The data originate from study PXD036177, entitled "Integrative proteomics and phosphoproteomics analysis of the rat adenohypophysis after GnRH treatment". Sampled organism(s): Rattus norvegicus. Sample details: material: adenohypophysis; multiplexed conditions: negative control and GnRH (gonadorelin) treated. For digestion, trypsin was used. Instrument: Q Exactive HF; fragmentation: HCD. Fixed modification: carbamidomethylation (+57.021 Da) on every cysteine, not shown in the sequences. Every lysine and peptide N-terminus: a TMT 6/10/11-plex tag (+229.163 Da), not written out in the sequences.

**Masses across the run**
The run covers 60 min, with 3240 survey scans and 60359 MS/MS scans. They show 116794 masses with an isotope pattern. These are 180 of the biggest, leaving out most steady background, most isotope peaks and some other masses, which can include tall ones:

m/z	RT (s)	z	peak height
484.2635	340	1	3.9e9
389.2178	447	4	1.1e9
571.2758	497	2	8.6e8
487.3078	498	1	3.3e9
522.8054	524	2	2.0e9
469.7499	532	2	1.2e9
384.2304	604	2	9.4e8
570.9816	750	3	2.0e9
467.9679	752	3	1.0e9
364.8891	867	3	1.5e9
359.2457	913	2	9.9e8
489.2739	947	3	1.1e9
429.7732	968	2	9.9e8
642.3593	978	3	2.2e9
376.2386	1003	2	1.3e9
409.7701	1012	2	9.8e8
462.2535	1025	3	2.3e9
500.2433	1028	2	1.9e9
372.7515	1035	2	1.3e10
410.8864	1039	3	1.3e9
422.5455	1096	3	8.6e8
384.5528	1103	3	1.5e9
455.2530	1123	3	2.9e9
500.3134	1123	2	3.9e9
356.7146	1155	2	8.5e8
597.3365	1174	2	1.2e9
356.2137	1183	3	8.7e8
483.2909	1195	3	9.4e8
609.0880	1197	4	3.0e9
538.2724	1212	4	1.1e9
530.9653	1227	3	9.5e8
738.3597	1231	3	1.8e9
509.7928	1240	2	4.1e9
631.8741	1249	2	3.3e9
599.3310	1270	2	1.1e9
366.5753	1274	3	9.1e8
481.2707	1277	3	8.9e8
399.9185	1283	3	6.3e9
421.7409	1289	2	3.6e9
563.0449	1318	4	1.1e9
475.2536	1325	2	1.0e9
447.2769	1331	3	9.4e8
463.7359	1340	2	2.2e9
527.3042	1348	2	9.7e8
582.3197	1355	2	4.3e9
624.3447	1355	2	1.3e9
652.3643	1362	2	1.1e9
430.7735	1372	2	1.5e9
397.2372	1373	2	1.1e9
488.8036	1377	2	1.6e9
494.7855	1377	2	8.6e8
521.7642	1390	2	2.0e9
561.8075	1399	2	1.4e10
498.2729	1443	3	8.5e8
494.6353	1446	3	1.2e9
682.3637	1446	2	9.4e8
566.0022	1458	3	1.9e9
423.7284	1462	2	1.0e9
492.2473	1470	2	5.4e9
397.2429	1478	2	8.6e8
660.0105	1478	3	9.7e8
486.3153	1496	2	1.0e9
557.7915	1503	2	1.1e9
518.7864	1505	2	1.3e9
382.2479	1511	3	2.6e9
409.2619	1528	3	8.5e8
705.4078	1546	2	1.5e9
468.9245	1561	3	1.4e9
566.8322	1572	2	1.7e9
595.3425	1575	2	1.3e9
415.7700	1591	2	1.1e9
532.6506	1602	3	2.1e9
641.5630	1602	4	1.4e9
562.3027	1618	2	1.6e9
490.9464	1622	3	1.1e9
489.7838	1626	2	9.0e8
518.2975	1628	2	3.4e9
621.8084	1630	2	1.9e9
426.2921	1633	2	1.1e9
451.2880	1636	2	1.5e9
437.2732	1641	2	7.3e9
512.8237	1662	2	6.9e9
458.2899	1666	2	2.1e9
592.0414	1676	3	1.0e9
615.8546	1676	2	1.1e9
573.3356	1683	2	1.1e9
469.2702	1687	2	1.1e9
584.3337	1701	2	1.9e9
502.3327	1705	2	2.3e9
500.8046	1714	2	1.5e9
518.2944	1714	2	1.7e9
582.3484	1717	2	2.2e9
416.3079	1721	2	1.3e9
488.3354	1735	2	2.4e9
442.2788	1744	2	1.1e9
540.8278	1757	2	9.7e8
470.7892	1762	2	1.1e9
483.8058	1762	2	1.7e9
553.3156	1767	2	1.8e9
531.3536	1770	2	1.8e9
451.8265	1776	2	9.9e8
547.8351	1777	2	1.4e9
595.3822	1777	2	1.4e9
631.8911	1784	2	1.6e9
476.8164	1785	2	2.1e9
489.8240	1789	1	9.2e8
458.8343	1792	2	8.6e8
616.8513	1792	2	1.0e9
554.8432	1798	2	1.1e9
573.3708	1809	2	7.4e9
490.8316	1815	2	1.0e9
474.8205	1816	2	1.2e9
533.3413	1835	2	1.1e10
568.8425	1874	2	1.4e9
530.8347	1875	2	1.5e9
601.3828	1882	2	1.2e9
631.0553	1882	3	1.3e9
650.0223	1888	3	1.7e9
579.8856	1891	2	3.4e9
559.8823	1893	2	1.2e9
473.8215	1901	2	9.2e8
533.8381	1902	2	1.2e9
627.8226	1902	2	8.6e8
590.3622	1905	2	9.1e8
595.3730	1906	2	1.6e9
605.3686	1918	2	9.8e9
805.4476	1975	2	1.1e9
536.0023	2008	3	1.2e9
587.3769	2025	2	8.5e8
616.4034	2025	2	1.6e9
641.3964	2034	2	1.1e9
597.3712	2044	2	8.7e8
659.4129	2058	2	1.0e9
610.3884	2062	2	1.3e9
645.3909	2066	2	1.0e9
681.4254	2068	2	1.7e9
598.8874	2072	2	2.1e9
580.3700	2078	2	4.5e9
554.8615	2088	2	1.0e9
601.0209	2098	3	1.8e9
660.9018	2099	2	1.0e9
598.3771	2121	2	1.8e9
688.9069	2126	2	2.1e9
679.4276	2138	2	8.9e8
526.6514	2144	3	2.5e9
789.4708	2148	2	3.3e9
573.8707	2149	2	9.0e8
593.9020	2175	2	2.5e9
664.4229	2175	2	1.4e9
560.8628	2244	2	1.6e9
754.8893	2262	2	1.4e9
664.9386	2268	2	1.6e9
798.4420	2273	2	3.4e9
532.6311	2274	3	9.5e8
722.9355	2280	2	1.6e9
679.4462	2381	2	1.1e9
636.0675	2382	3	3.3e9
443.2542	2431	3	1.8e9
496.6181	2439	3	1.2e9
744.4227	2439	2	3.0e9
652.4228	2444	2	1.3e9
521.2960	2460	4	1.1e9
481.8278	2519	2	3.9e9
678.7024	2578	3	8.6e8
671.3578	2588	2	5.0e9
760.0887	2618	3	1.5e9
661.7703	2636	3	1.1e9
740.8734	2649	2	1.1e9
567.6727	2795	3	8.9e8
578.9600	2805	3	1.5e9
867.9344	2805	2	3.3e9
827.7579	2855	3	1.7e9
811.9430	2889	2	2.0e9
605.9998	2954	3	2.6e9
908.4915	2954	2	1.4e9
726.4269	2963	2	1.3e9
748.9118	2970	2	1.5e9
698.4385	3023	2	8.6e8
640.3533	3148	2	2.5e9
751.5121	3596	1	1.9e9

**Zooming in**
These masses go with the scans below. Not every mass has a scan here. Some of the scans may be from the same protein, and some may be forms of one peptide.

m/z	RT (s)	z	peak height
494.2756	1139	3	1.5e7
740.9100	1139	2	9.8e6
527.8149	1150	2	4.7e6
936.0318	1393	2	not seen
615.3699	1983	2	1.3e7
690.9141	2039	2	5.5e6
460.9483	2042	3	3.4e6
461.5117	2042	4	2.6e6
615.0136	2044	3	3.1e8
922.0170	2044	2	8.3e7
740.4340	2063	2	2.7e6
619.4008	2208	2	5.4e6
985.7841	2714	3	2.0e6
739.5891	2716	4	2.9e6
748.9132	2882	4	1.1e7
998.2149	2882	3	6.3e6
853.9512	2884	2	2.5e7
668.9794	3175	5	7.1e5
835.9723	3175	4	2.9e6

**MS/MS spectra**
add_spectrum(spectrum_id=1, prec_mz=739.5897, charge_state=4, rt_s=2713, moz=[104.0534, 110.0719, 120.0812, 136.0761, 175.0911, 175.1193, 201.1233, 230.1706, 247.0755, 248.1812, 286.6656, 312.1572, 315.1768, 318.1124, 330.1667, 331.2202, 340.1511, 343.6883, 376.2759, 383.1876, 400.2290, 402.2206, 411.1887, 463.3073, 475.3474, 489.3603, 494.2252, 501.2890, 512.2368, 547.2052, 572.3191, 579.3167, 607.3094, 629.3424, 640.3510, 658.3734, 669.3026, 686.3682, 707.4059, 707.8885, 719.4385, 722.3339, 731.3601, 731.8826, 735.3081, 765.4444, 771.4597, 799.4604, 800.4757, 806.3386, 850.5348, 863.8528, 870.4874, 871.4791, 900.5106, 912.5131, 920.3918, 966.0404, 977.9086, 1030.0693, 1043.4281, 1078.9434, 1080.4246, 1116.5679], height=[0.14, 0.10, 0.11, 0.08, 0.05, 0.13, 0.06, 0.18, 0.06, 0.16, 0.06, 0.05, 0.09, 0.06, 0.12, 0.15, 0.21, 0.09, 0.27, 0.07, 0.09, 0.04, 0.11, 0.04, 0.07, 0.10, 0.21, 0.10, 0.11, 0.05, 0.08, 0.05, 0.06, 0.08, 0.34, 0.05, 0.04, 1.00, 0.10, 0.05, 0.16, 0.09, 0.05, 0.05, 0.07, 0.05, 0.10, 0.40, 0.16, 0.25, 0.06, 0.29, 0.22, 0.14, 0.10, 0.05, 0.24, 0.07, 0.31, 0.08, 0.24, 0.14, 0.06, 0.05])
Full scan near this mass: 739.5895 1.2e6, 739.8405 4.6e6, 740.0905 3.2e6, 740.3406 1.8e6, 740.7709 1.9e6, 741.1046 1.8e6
Peak assignments:
175.1193  y1 +R
331.2202  y2 +R
669.3026  y11^2
806.3386  y13^2 +NC
863.8528  y14^2 +D
920.3918  y15^2 +I
977.9086  y16^2 +D
1043.4281  y17^2 +M
1078.9434  y18^2 +A
402.2206  b2 +GD
501.2890  b3 +V
572.3191  b4 +A
629.3424  b5 +G
686.3682  b6 +G
799.4604  b7 +L
870.4874  b8 +A
1116.5679  b10 +MD
658.3734  a6
771.4597  a7
247.0755  internal-MD
318.1124  internal-AMD
104.0534  imm(M)
230.1706  intact tag
ID: GDVAGGLAMDIDNCSVMAVDCEDRR - confident
Protein: Adaptor protein, phosphotyrosine interacting with PH domain and leucine zipper 1 (Appl1, A0ABK0M7T7)

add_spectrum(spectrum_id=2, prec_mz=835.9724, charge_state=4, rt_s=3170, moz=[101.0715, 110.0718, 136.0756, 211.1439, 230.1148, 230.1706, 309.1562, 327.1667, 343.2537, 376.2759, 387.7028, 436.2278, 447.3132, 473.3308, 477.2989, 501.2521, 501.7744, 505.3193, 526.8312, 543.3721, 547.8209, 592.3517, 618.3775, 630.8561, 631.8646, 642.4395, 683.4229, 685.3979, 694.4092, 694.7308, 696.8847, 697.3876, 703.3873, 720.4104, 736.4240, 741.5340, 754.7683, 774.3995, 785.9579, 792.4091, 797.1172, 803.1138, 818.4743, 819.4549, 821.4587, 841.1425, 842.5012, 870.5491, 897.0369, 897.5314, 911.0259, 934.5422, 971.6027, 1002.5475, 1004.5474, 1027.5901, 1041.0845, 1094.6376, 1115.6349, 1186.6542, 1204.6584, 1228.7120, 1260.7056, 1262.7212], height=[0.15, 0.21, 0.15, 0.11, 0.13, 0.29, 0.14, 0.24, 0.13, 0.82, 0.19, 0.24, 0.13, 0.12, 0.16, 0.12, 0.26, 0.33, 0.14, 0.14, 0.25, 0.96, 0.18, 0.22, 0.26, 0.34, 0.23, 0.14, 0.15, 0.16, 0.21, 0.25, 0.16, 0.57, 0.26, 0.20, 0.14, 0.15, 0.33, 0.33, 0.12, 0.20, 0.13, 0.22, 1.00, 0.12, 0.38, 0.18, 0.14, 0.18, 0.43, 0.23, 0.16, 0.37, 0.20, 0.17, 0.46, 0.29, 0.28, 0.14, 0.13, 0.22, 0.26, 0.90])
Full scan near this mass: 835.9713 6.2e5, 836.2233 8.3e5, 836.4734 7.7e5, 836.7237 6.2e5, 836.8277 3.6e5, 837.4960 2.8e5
Peak assignments:
376.2759  y1 +K
505.3193  y2 +E
592.3517  y3 +S
720.4104  y4 +Q
821.4587  y5 +T
934.5422  y6 +I
1260.7056  y9 +PTQ
630.8561  y9^2
703.3873  y16^3
343.2537  b1 +I
543.3721  b3 +SI
642.4395  b4 +V
870.5491  b6 +VE
971.6027  b7 +T
736.4240  b11^2
785.9579  b12^2 +V
842.5012  b13^2 +L
911.0259  b14^2 +H
1041.0845  b16^2 +PY
803.1138  b19^3 +PTQ
230.1148  internal-TQ
309.1562  internal-PTQ-H2O
327.1667  internal-PTQ
101.0715  imm(Q)
110.0718  imm(H)
136.0756  imm(Y)
230.1706  intact tag
ID: ISIVVETVYTHVLHPYPTQITQSEK - confident
Protein: Dolichyl-diphosphooligosaccharide--protein glycosyltransferase subunit 1 (Rpn1, P07153)

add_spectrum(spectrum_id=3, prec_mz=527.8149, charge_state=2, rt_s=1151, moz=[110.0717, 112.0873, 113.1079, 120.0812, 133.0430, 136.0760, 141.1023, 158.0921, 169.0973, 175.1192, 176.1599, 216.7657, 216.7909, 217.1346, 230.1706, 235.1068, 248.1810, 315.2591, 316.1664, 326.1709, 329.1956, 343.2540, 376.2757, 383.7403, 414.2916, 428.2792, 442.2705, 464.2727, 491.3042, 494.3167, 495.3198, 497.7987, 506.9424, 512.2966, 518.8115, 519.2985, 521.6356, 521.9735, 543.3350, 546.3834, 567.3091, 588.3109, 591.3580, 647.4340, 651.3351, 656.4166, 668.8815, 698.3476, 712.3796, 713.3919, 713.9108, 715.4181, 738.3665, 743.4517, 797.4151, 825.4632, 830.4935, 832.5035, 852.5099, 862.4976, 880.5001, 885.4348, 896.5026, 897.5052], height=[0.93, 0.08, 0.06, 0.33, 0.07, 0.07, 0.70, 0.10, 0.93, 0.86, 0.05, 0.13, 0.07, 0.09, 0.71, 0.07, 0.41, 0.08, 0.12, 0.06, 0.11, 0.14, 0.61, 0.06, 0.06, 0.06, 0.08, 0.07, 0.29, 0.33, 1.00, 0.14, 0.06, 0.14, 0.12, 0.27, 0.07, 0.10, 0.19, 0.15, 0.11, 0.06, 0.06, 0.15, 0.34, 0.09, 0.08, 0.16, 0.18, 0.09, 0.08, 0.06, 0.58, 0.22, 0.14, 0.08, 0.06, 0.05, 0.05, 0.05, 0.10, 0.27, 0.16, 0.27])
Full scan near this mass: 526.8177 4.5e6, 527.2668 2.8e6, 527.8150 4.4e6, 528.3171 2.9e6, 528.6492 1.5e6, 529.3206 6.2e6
Peak assignments:
175.1192  y1 +R
512.2966  y4 +ISH
712.3796  y6 +AE
343.2540  b1 +L
414.2916  b2 +A
543.3350  b3 +E
656.4166  b4 +I
743.4517  b5 +S
880.5001  b6 +H
158.0921  y1-NH3
862.4976  b6-H2O
315.2591  a1
852.5099  a6
518.8115  precursor-H2O^2
519.2985  precursor-NH3^2
110.0717  imm(H)
112.0873  imm(R-NH3)
230.1706  intact tag
ID: LAEISHR - confident
Protein: Dedicator of cytokinesis 7 (Dock7, A0A8I6ACL2)

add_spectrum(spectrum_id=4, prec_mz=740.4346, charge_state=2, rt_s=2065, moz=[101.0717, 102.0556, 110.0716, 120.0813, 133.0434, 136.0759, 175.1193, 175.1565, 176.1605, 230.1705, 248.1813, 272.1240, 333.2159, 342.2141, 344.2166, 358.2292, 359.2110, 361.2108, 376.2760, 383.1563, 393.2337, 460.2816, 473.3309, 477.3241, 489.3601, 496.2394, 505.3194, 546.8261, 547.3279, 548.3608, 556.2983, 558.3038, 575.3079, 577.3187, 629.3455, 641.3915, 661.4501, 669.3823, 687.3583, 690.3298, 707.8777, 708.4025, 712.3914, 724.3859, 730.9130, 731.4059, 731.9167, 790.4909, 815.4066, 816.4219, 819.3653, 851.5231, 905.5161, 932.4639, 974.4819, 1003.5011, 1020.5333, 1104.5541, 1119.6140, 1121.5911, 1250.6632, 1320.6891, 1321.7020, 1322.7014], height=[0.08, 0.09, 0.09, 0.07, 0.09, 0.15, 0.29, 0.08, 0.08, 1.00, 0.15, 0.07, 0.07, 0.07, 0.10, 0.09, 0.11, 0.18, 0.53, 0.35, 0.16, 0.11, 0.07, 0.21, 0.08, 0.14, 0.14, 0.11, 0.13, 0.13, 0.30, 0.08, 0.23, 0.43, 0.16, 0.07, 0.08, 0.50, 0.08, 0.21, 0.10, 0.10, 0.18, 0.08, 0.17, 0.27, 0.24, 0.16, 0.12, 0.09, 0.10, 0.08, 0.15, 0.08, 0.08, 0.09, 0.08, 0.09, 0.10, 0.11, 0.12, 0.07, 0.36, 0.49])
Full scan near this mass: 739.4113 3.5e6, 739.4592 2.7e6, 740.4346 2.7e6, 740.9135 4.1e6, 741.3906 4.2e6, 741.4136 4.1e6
Peak assignments:
376.2760  y1 +K
489.3601  y2 +L
851.5231  y5 +QYA
344.2166  b1 +N
629.3455  b4 +LGD
974.4819  b7-NH3
731.9167  precursor-NH3^2
101.0717  imm(Q)
136.0759  imm(Y)
230.1705  intact tag
ID: NLGDQYALK - tentative
Protein: Dolichyl-diphosphooligosaccharide--protein glycosyltransferase subunit 1 (Rpn1, P07153), if the peptide is right

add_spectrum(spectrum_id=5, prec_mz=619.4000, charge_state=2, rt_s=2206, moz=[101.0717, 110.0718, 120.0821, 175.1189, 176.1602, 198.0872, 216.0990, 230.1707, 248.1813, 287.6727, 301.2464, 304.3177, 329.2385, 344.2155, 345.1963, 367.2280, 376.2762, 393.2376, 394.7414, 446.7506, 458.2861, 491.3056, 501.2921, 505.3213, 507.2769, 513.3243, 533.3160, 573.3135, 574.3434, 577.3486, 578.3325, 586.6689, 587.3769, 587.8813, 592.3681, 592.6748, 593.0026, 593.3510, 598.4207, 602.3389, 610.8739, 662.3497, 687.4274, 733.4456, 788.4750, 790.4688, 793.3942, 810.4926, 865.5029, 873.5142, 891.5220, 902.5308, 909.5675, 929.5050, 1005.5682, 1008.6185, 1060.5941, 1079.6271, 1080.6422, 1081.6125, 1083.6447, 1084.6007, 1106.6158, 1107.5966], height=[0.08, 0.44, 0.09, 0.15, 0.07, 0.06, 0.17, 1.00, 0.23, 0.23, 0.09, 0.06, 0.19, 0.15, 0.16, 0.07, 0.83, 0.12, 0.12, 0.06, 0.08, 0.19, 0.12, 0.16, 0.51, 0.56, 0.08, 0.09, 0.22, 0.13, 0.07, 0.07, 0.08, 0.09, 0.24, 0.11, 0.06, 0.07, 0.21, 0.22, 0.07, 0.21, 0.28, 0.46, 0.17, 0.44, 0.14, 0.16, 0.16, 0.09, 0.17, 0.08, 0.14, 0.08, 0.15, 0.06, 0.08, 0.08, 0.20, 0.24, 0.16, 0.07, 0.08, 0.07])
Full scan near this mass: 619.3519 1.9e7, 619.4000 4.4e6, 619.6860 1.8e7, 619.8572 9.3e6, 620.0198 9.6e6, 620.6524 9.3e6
Peak assignments:
376.2762  y1 +K
810.4926  y5
909.5675  y6 +V
329.2385  b1 +V
301.2464  a1
230.1707  intact tag
ID: VVGTLYK - tentative
Protein: SP100 nuclear antigen (Sp100, A0A8I6GKN6), if the peptide is right

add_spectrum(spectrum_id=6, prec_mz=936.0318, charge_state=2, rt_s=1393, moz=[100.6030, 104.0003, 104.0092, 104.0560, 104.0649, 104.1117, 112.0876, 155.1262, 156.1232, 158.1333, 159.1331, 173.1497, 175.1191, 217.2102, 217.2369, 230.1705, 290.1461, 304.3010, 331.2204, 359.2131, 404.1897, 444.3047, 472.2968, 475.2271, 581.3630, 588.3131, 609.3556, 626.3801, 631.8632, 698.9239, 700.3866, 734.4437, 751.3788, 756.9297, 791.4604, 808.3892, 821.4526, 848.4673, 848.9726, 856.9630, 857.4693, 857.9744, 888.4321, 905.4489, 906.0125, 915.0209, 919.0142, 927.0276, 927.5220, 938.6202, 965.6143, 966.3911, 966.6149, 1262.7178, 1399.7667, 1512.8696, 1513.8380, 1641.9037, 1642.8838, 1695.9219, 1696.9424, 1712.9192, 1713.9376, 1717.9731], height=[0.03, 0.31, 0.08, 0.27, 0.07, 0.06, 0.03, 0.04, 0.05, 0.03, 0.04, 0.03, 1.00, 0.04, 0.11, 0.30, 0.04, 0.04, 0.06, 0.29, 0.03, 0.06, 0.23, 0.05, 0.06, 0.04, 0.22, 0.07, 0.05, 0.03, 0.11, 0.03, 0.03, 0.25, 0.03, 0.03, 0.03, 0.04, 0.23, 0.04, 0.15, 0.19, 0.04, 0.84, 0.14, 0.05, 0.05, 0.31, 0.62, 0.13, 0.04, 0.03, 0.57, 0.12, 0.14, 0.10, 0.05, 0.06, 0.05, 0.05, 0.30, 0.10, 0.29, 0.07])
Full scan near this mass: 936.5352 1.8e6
Peak assignments:
175.1191  y1 +R
290.1461  y2 +D
404.1897  y3 +N
475.2271  y4 +A
588.3131  y5 +L
751.3788  y6 +Y
808.3892  y7 +G
905.4489  y8 +P
1262.7178  y9 +K
631.8632  y9^2
1399.7667  y10 +H
700.3866  y10^2
756.9297  y11^2 +I
359.2131  b1 +E
472.2968  b2 +I
609.3556  b3 +H
966.6149  b4 +K
698.9239  b8^2
734.4437  b9^2 +A
791.4604  b10^2 +N
1696.9424  b11 +D
848.9726  b11^2
888.4321  y8-NH3
331.2204  a1
444.3047  a2
581.3630  a3
938.6202  a4
927.0276  precursor-H2O^2
927.5220  precursor-NH3^2
112.0876  imm(R-NH3)
230.1705  intact tag
ID: EIHKPGYLANDR - confident
Protein: Radixin (Rdx, Q5PQK5)

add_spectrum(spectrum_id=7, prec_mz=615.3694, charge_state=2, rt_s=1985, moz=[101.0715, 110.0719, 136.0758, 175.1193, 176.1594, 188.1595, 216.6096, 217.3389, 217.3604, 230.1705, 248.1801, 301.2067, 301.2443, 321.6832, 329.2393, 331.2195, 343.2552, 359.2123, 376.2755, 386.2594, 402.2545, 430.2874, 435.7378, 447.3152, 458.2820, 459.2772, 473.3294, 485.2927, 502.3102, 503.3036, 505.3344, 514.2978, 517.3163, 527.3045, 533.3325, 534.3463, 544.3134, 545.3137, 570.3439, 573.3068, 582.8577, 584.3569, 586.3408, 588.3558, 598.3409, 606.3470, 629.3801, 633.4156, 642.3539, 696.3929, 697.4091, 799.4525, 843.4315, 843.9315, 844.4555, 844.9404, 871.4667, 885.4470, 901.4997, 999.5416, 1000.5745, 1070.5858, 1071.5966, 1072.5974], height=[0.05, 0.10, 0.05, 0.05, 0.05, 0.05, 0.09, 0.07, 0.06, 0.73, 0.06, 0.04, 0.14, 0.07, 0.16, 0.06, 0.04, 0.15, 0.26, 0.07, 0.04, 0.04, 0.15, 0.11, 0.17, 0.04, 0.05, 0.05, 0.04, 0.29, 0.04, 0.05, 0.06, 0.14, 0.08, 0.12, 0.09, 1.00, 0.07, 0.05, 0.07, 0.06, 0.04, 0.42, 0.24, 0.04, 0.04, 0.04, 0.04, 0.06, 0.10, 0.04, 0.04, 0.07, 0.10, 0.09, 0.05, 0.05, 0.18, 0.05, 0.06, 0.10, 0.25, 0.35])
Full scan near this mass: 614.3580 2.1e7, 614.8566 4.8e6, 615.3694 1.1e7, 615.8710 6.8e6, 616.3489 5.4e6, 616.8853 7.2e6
Peak assignments:
376.2755  y1 +K
534.3463  y3 +GT
697.4091  y4 +Y
901.4997  y6 +GF
329.2393  b1 +V
386.2594  b2 +G
533.3325  b3 +F
696.3929  b4 +Y
517.3163  y3-NH3
301.2443  a1
505.3344  a3
136.0758  imm(Y)
230.1705  intact tag
ID: VGFYGTK - confident
Protein: Dedicator of cytokinesis 7 (Dock7, A0A8I6ACL2)

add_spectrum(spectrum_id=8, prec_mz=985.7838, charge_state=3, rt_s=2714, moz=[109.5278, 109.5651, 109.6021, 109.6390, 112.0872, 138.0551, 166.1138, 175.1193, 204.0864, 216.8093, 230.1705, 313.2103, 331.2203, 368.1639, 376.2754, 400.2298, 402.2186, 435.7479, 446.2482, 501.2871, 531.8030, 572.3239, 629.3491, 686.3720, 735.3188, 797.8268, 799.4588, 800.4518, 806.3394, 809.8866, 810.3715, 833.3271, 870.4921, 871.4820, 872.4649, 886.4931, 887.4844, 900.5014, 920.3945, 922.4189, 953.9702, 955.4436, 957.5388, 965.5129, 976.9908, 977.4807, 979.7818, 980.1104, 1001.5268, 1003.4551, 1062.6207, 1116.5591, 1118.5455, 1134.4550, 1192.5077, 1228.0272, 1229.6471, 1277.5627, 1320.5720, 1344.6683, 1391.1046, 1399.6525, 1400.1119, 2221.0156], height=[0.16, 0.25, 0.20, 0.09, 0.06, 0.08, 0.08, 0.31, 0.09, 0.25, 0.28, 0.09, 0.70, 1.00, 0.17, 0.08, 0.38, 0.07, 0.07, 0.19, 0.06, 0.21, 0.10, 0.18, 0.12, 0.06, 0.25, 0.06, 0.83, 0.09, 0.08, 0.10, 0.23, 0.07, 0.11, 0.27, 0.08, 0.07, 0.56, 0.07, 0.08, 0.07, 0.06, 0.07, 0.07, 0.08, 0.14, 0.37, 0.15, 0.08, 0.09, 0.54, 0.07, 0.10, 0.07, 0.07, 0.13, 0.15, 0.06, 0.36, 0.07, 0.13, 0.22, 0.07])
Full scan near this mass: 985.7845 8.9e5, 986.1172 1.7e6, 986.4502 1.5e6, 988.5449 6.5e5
Same neutral mass as scan 1, in a different charge state and at about the same time. Recurring here: scan 1's b6, b7, b8, b10, y1, y2, y13^2 and y15^2.
Peak assignments:
175.1193  y1 +R
331.2203  y2 +R
166.1138  y2^2
446.2482  y3 +D
735.3188  y5 +CE
368.1639  y5^2
806.3394  y13^2
920.3945  y15^2 +ID
1192.5077  y21^2
1228.0272  y22^2 +A
1277.5627  y23^2 +V
402.2186  b2 +GD
501.2871  b3 +V
572.3239  b4 +A
629.3491  b5 +G
686.3720  b6 +G
799.4588  b7 +L
870.4921  b8 +A
1001.5268  b9 +M
1116.5591  b10 +D
1229.6471  b11 +I
1344.6683  b12 +D
2221.0156  b20
1391.1046  b24^2
313.2103  y2-H2O
833.3271  y6-NH3
1320.5720  y11-NH3
797.8268  y13-NH3^2
979.7818  precursor-H2O^3
980.1104  precursor-NH3^3
112.0872  imm(R-NH3)
230.1705  intact tag
ID: GDVAGGLAMDIDNCSVMAVDCEDRR - confident
Protein: Adaptor protein, phosphotyrosine interacting with PH domain and leucine zipper 1 (Appl1, A0ABK0M7T7)

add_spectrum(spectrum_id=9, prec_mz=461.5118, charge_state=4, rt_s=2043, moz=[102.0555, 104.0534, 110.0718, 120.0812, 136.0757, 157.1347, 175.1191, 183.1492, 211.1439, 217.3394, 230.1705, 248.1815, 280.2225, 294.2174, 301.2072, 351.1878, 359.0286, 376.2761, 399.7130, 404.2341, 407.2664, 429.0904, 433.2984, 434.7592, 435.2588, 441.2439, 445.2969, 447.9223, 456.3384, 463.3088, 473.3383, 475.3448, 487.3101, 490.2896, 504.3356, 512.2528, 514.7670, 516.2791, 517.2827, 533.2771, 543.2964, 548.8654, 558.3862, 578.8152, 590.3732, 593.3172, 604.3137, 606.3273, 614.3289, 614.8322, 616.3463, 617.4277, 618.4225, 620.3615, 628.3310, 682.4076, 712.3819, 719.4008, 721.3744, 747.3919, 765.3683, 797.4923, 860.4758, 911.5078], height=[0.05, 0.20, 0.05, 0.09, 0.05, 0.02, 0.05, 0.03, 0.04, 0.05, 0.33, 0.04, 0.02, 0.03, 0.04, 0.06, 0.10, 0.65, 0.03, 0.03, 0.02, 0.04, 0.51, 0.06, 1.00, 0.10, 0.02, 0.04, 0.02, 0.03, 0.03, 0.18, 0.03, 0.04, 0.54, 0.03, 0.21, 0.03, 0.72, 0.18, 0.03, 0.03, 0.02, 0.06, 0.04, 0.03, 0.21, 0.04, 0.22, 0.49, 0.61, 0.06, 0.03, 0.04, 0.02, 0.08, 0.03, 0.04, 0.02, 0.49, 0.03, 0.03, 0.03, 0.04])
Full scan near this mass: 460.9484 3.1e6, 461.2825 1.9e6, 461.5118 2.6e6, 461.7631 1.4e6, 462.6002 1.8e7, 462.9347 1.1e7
Peak assignments:
376.2761  y1 +K
475.3448  y2 +V
590.3732  y3 +D
620.3615  y9^2
404.2341  b2 +SS
533.2771  b3 +E
604.3137  b4 +A
911.5078  b7 +PPL
102.0555  imm(E)
230.1705  intact tag
ID: SSEAPPLVNEDVK - confident
Protein: Dolichyl-diphosphooligosaccharide--protein glycosyltransferase subunit 1 (Rpn1, P07153)

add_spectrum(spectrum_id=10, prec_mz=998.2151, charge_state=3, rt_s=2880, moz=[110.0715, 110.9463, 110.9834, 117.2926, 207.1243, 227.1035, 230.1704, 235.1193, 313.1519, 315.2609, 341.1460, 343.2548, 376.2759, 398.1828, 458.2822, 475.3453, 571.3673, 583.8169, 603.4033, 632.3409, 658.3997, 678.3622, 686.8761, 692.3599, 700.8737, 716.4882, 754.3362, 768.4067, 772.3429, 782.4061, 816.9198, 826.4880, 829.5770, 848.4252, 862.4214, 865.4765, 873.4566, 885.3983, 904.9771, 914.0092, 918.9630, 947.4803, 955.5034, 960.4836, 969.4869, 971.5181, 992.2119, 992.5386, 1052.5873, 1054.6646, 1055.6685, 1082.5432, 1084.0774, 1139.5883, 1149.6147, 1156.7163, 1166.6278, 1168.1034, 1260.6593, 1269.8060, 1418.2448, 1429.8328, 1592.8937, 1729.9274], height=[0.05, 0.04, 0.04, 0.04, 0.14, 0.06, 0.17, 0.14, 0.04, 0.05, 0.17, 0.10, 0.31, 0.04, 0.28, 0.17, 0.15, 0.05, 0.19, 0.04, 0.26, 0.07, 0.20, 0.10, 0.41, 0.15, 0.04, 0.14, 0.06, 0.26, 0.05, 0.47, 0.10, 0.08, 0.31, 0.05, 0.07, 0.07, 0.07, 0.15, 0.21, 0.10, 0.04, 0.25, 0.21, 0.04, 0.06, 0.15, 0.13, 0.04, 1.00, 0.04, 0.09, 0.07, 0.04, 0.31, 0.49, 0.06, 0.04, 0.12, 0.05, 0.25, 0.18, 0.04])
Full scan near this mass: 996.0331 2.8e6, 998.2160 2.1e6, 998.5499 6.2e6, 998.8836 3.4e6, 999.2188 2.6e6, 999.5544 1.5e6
Peak assignments:
376.2759  y1 +K
475.3453  y2 +V
603.4033  y3 +Q
716.4882  y4 +L
829.5770  y5 +L
1055.6685  y7 +PE
1156.7163  y8 +T
1269.8060  y9 +L
1429.8328  y10 +C
1592.8937  y11 +Y
865.4765  y12^2 +H
914.0092  y13^2 +P
1084.0774  y16^2 +PEN
343.2548  b1 +I
458.2822  b2 +D
571.3673  b3 +I
658.3997  b4 +S
826.4880  b6 +PA
1052.5873  b8 +PE
1166.6278  b9 +N
700.8737  b11^2 +PH
782.4061  b12^2 +Y
862.4214  b13^2 +C
918.9630  b14^2 +L
969.4869  b15^2 +T
1082.5432  b17^2 +PE
692.3599  b11-NH3^2
960.4836  b15-H2O^2
315.2609  a1
992.2119  precursor-H2O^3
992.5386  precursor-NH3^3
207.1243  internal-PH-CO
227.1035  internal-PE
235.1193  internal-PH
341.1460  internal-PEN
398.1828  internal-PHY
772.3429  internal-PHYCLT
110.0715  imm(H)
230.1704  intact tag
ID: IDISPAPENPHYCLTPELLQVK - confident
Protein: Dedicator of cytokinesis 7 (Dock7, A0A8I6ACL2)

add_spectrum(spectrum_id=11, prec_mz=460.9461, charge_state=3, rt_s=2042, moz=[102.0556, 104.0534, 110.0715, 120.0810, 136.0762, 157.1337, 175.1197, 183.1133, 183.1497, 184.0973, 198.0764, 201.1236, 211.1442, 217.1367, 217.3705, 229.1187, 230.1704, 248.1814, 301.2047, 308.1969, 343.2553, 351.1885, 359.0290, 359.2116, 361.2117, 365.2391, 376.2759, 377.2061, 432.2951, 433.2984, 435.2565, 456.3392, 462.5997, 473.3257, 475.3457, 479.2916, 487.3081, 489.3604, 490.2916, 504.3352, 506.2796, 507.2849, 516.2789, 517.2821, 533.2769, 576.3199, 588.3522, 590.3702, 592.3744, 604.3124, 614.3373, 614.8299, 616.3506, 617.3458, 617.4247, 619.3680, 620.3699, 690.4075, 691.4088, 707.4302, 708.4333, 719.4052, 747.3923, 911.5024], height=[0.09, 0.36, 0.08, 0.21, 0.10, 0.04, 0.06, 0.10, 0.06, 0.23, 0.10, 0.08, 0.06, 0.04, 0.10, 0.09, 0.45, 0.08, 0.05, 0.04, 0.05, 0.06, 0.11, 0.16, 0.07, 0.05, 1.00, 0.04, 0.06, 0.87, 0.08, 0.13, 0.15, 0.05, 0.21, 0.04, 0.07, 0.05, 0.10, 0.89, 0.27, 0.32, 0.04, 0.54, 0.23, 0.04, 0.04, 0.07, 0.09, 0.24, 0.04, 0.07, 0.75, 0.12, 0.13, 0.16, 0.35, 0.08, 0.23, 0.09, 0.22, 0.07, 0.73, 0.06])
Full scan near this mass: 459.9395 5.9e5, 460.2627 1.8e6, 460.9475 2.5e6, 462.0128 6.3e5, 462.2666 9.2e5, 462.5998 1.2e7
Peak assignments:
376.2759  y1 +K
475.3457  y2 +V
377.2061  b1 +M[Oxidation]
490.2916  b2 +I
690.4075  b4 +LS
104.0534  imm(M)
230.1704  intact tag
ID: M[Oxidation]ILSDTVK - confident
Protein: Dedicator of cytokinesis 7 (Dock7, A0A8I6ACL2)

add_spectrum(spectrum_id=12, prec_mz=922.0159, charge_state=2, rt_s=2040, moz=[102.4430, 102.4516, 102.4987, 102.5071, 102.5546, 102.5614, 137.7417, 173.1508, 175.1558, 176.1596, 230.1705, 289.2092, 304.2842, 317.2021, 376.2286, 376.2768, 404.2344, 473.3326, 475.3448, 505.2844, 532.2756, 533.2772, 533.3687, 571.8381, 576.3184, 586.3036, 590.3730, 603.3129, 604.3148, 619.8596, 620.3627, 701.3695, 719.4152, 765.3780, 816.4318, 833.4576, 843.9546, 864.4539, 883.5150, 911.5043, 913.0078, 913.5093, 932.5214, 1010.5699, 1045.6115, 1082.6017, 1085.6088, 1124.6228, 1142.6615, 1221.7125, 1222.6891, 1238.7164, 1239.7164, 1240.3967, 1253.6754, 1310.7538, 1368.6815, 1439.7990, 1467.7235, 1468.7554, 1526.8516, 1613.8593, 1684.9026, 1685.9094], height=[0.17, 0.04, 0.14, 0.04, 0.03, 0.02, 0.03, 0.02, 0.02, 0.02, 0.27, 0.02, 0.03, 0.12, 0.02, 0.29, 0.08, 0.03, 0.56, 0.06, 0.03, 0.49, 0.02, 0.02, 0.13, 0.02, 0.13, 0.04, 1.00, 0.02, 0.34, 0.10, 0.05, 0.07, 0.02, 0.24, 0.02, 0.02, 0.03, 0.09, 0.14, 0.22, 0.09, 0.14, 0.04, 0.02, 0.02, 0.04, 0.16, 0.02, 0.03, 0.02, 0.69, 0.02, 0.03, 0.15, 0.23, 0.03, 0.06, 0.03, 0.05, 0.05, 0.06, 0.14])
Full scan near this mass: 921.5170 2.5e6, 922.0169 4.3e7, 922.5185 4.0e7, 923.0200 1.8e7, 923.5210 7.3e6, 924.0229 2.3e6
The same neutral mass as scan 9, in a different charge state and at about the same time. Shared peaks include scan 9's b2, b3, b4, b7, y1, y2, y3 and y9^2.
Peak assignments:
376.2768  y1 +K
475.3448  y2 +V
590.3730  y3 +D
719.4152  y4 +E
833.4576  y5 +N
932.5214  y6 +V
1045.6115  y7 +L
1142.6615  y8 +P
571.8381  y8^2
1239.7164  y9 +P
620.3627  y9^2
1310.7538  y10 +A
1439.7990  y11 +E
317.2021  b1 +S
404.2344  b2 +S
533.2772  b3 +E
604.3148  b4 +A
701.3695  b5 +P
911.5043  b7 +PL
1010.5699  b8 +V
1124.6228  b9 +N
1368.6815  b11 +ED
816.4318  y5-NH3
1221.7125  y9-H2O
1222.6891  y9-NH3
586.3036  b4-H2O
289.2092  a1
505.2844  a3
576.3184  a4
883.5150  a7
913.0078  precursor-H2O^2
913.5093  precursor-NH3^2
230.1705  intact tag
ID: SSEAPPLVNEDVK - confident
Protein: Dolichyl-diphosphooligosaccharide--protein glycosyltransferase subunit 1 (Rpn1, P07153)

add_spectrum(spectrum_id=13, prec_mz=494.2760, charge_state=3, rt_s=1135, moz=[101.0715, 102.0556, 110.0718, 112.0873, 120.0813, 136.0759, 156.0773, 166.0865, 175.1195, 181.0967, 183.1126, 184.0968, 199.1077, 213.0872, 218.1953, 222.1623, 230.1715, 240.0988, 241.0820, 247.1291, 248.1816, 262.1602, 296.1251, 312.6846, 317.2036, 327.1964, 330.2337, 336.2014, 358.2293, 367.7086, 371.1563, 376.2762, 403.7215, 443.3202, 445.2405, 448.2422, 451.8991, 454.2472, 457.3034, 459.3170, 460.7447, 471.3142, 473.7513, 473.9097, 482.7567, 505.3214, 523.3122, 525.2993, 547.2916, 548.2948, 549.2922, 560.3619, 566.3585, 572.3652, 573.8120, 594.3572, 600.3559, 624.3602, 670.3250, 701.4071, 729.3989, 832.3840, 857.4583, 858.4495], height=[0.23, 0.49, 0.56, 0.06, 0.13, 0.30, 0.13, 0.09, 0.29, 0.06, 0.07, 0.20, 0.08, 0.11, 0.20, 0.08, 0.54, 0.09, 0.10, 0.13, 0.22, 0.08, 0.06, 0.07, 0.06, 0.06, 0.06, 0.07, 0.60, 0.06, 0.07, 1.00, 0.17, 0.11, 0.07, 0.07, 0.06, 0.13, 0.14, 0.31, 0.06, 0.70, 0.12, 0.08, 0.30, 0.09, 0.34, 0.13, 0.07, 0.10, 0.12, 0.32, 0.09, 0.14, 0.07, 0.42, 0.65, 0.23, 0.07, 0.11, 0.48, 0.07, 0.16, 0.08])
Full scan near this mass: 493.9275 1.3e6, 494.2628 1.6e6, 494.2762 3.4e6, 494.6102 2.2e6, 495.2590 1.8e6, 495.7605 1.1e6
Peak assignments:
376.2762  y1 +K
523.3122  y2 +M[Oxidation]
262.1602  y2^2
624.3602  y3 +T
312.6846  y3^2
358.2293  b1 +Q
471.3142  b2 +I
600.3559  b3 +E
729.3989  b4 +E
857.4583  b5 +Q
459.3170  y2-CH4SO
560.3619  y3-CH4SO
367.7086  y4-H2O^2
330.2337  a1
443.3202  a2
572.3652  a3
701.4071  a4
101.0715  imm(Q)
102.0556  imm(E)
230.1715  intact tag
ID: QIEEQTM[Oxidation]K - confident
Protein: Radixin (Rdx, Q5PQK5)

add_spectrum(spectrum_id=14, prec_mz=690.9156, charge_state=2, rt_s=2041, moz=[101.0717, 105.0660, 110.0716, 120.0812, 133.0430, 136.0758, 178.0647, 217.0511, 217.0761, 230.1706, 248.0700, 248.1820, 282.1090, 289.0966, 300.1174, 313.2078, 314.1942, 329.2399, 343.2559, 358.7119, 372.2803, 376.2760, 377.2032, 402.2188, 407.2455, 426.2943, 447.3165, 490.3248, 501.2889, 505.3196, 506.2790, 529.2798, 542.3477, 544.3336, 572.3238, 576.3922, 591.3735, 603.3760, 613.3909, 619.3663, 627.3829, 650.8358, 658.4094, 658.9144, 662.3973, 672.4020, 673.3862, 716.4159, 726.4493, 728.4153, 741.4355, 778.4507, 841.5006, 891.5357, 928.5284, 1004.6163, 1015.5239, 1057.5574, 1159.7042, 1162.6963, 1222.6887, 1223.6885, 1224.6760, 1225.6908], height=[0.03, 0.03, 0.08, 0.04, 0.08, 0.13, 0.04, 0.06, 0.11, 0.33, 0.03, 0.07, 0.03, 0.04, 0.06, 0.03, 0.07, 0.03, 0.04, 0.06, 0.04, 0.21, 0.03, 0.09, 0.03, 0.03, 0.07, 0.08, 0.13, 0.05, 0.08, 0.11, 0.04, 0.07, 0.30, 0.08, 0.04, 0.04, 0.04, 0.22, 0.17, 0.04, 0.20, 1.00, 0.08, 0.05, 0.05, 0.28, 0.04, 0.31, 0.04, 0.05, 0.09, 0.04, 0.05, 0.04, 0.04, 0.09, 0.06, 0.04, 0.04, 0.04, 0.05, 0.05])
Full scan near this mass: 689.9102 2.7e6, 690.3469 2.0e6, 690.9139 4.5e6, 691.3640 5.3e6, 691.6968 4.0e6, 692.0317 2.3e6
Peak assignments:
376.2760  y1 +K
576.3922  y3 +TV
778.4507  y5 +SD
891.5357  y6 +L
1004.6163  y7 +I
377.2032  b1 +M[Oxidation]
603.3760  b3 +IL
426.2943  b2-CH4SO
672.4020  b4-H2O
741.4355  b5-CH4SO
658.9144  precursor-CH4SO^2
230.1706  intact tag
ID: M[Oxidation]ILSDTVK - fairly confident
Protein: Dedicator of cytokinesis 7 (Dock7, A0A8I6ACL2)
Probable co-eluting peptide: LFHVSEDPSDPNEK, charge 3, m/z 691.36; its peaks: b2 490.3248, y2 505.3196, y3 619.3663, b3 627.3829, y4 716.4159, b4 726.4493, y7 1015.5239, b7 1057.5574

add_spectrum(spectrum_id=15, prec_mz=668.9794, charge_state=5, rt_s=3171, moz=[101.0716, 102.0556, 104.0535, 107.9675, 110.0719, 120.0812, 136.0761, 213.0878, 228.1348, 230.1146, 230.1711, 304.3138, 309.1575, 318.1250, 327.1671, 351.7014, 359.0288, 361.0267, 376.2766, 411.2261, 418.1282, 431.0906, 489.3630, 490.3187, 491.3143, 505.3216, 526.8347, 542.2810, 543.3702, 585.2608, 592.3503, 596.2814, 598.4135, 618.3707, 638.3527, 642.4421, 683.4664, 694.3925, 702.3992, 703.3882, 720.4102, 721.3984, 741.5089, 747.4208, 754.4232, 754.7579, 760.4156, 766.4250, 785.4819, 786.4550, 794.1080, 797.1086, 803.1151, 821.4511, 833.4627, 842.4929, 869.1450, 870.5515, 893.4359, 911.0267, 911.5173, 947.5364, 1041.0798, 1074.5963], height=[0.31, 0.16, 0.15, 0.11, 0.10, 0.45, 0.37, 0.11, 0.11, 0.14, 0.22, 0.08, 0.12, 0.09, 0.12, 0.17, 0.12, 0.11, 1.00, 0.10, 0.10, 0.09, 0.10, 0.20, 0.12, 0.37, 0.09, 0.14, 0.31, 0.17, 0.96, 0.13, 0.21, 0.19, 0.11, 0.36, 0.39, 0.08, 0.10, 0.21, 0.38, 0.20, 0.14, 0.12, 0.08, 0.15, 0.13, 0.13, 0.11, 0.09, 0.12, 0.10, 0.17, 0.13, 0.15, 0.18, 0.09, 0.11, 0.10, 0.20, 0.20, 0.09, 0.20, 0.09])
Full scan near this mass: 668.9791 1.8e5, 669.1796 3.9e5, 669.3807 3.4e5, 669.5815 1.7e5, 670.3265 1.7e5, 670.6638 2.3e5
The same neutral mass as scan 2, in a different charge state and at about the same time. The peaks in common include that scan's b16^2, b19^3, y1, y2, y3, y4, y5 and y16^3.
Peak assignments:
376.2766  y1 +K
505.3216  y2 +E
592.3503  y3 +S
720.4102  y4 +Q
821.4511  y5 +T
411.2261  y5^2
703.3882  y16^3
543.3702  b3 +ISI
642.4421  b4 +V
741.5089  b5 +V
870.5515  b6 +E
842.4929  b13^2
911.0267  b14^2 +H
1041.0798  b16^2 +PY
694.3925  b16^3
760.4156  b18^3 +PT
803.1151  b19^3 +Q
702.3992  y4-H2O
351.7014  y4-H2O^2
230.1146  internal-TQ
309.1575  internal-PTQ-H2O
327.1671  internal-PTQ
101.0716  imm(Q)
102.0556  imm(E)
110.0719  imm(H)
136.0761  imm(Y)
230.1711  intact tag
ID: ISIVVETVYTHVLHPYPTQITQSEK - confident
Protein: Dolichyl-diphosphooligosaccharide--protein glycosyltransferase subunit 1 (Rpn1, P07153)

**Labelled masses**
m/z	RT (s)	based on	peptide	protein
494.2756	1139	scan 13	QIEEQTM[Oxidation]K	Rdx
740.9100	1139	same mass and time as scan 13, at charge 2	QIEEQTM[Oxidation]K	Rdx
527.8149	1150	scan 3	LAEISHR	Dock7
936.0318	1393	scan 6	EIHKPGYLANDR	Rdx
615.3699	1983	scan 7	VGFYGTK	Dock7
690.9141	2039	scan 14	M[Oxidation]ILSDTVK	Dock7
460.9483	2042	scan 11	M[Oxidation]ILSDTVK	Dock7
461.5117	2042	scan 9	SSEAPPLVNEDVK	Rpn1
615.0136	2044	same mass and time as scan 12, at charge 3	SSEAPPLVNEDVK	Rpn1
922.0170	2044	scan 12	SSEAPPLVNEDVK	Rpn1
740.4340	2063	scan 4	NLGDQYALK (uncertain)	Rpn1, if the peptide is right
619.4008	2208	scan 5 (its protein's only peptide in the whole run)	VVGTLYK (only a guess)	Sp100, if the peptide is right (rests on one peptide)
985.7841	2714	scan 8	GDVAGGLAMDIDNCSVMAVDCEDRR	Appl1
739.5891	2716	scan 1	GDVAGGLAMDIDNCSVMAVDCEDRR	Appl1
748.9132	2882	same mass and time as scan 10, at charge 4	IDISPAPENPHYCLTPELLQVK	Dock7
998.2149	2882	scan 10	IDISPAPENPHYCLTPELLQVK	Dock7
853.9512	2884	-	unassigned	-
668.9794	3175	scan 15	ISIVVETVYTHVLHPYPTQITQSEK	Rpn1
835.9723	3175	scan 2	ISIVVETVYTHVLHPYPTQITQSEK	Rpn1

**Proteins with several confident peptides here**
- Scans 2, 9, 12 and 15: 2 peptides of Dolichyl-diphosphooligosaccharide--protein glycosyltransferase subunit 1 (Rpn1, P07153). These scans cover residues 23-35 and 125-149 of its 605 residues. Scan 4 may belong here too.
- Scans 3, 7, 10, 11 and 14: 4 peptides of Dedicator of cytokinesis 7 (Dock7, A0A8I6ACL2). These scans cover residues 511-532, 1642-1649, 1836-1842 and 1861-1867 of its 2131 residues.
- Scans 6 and 13: 2 peptides of Radixin (Rdx, Q5PQK5). These scans cover residues 181-192 and 394-401 of its 645 residues.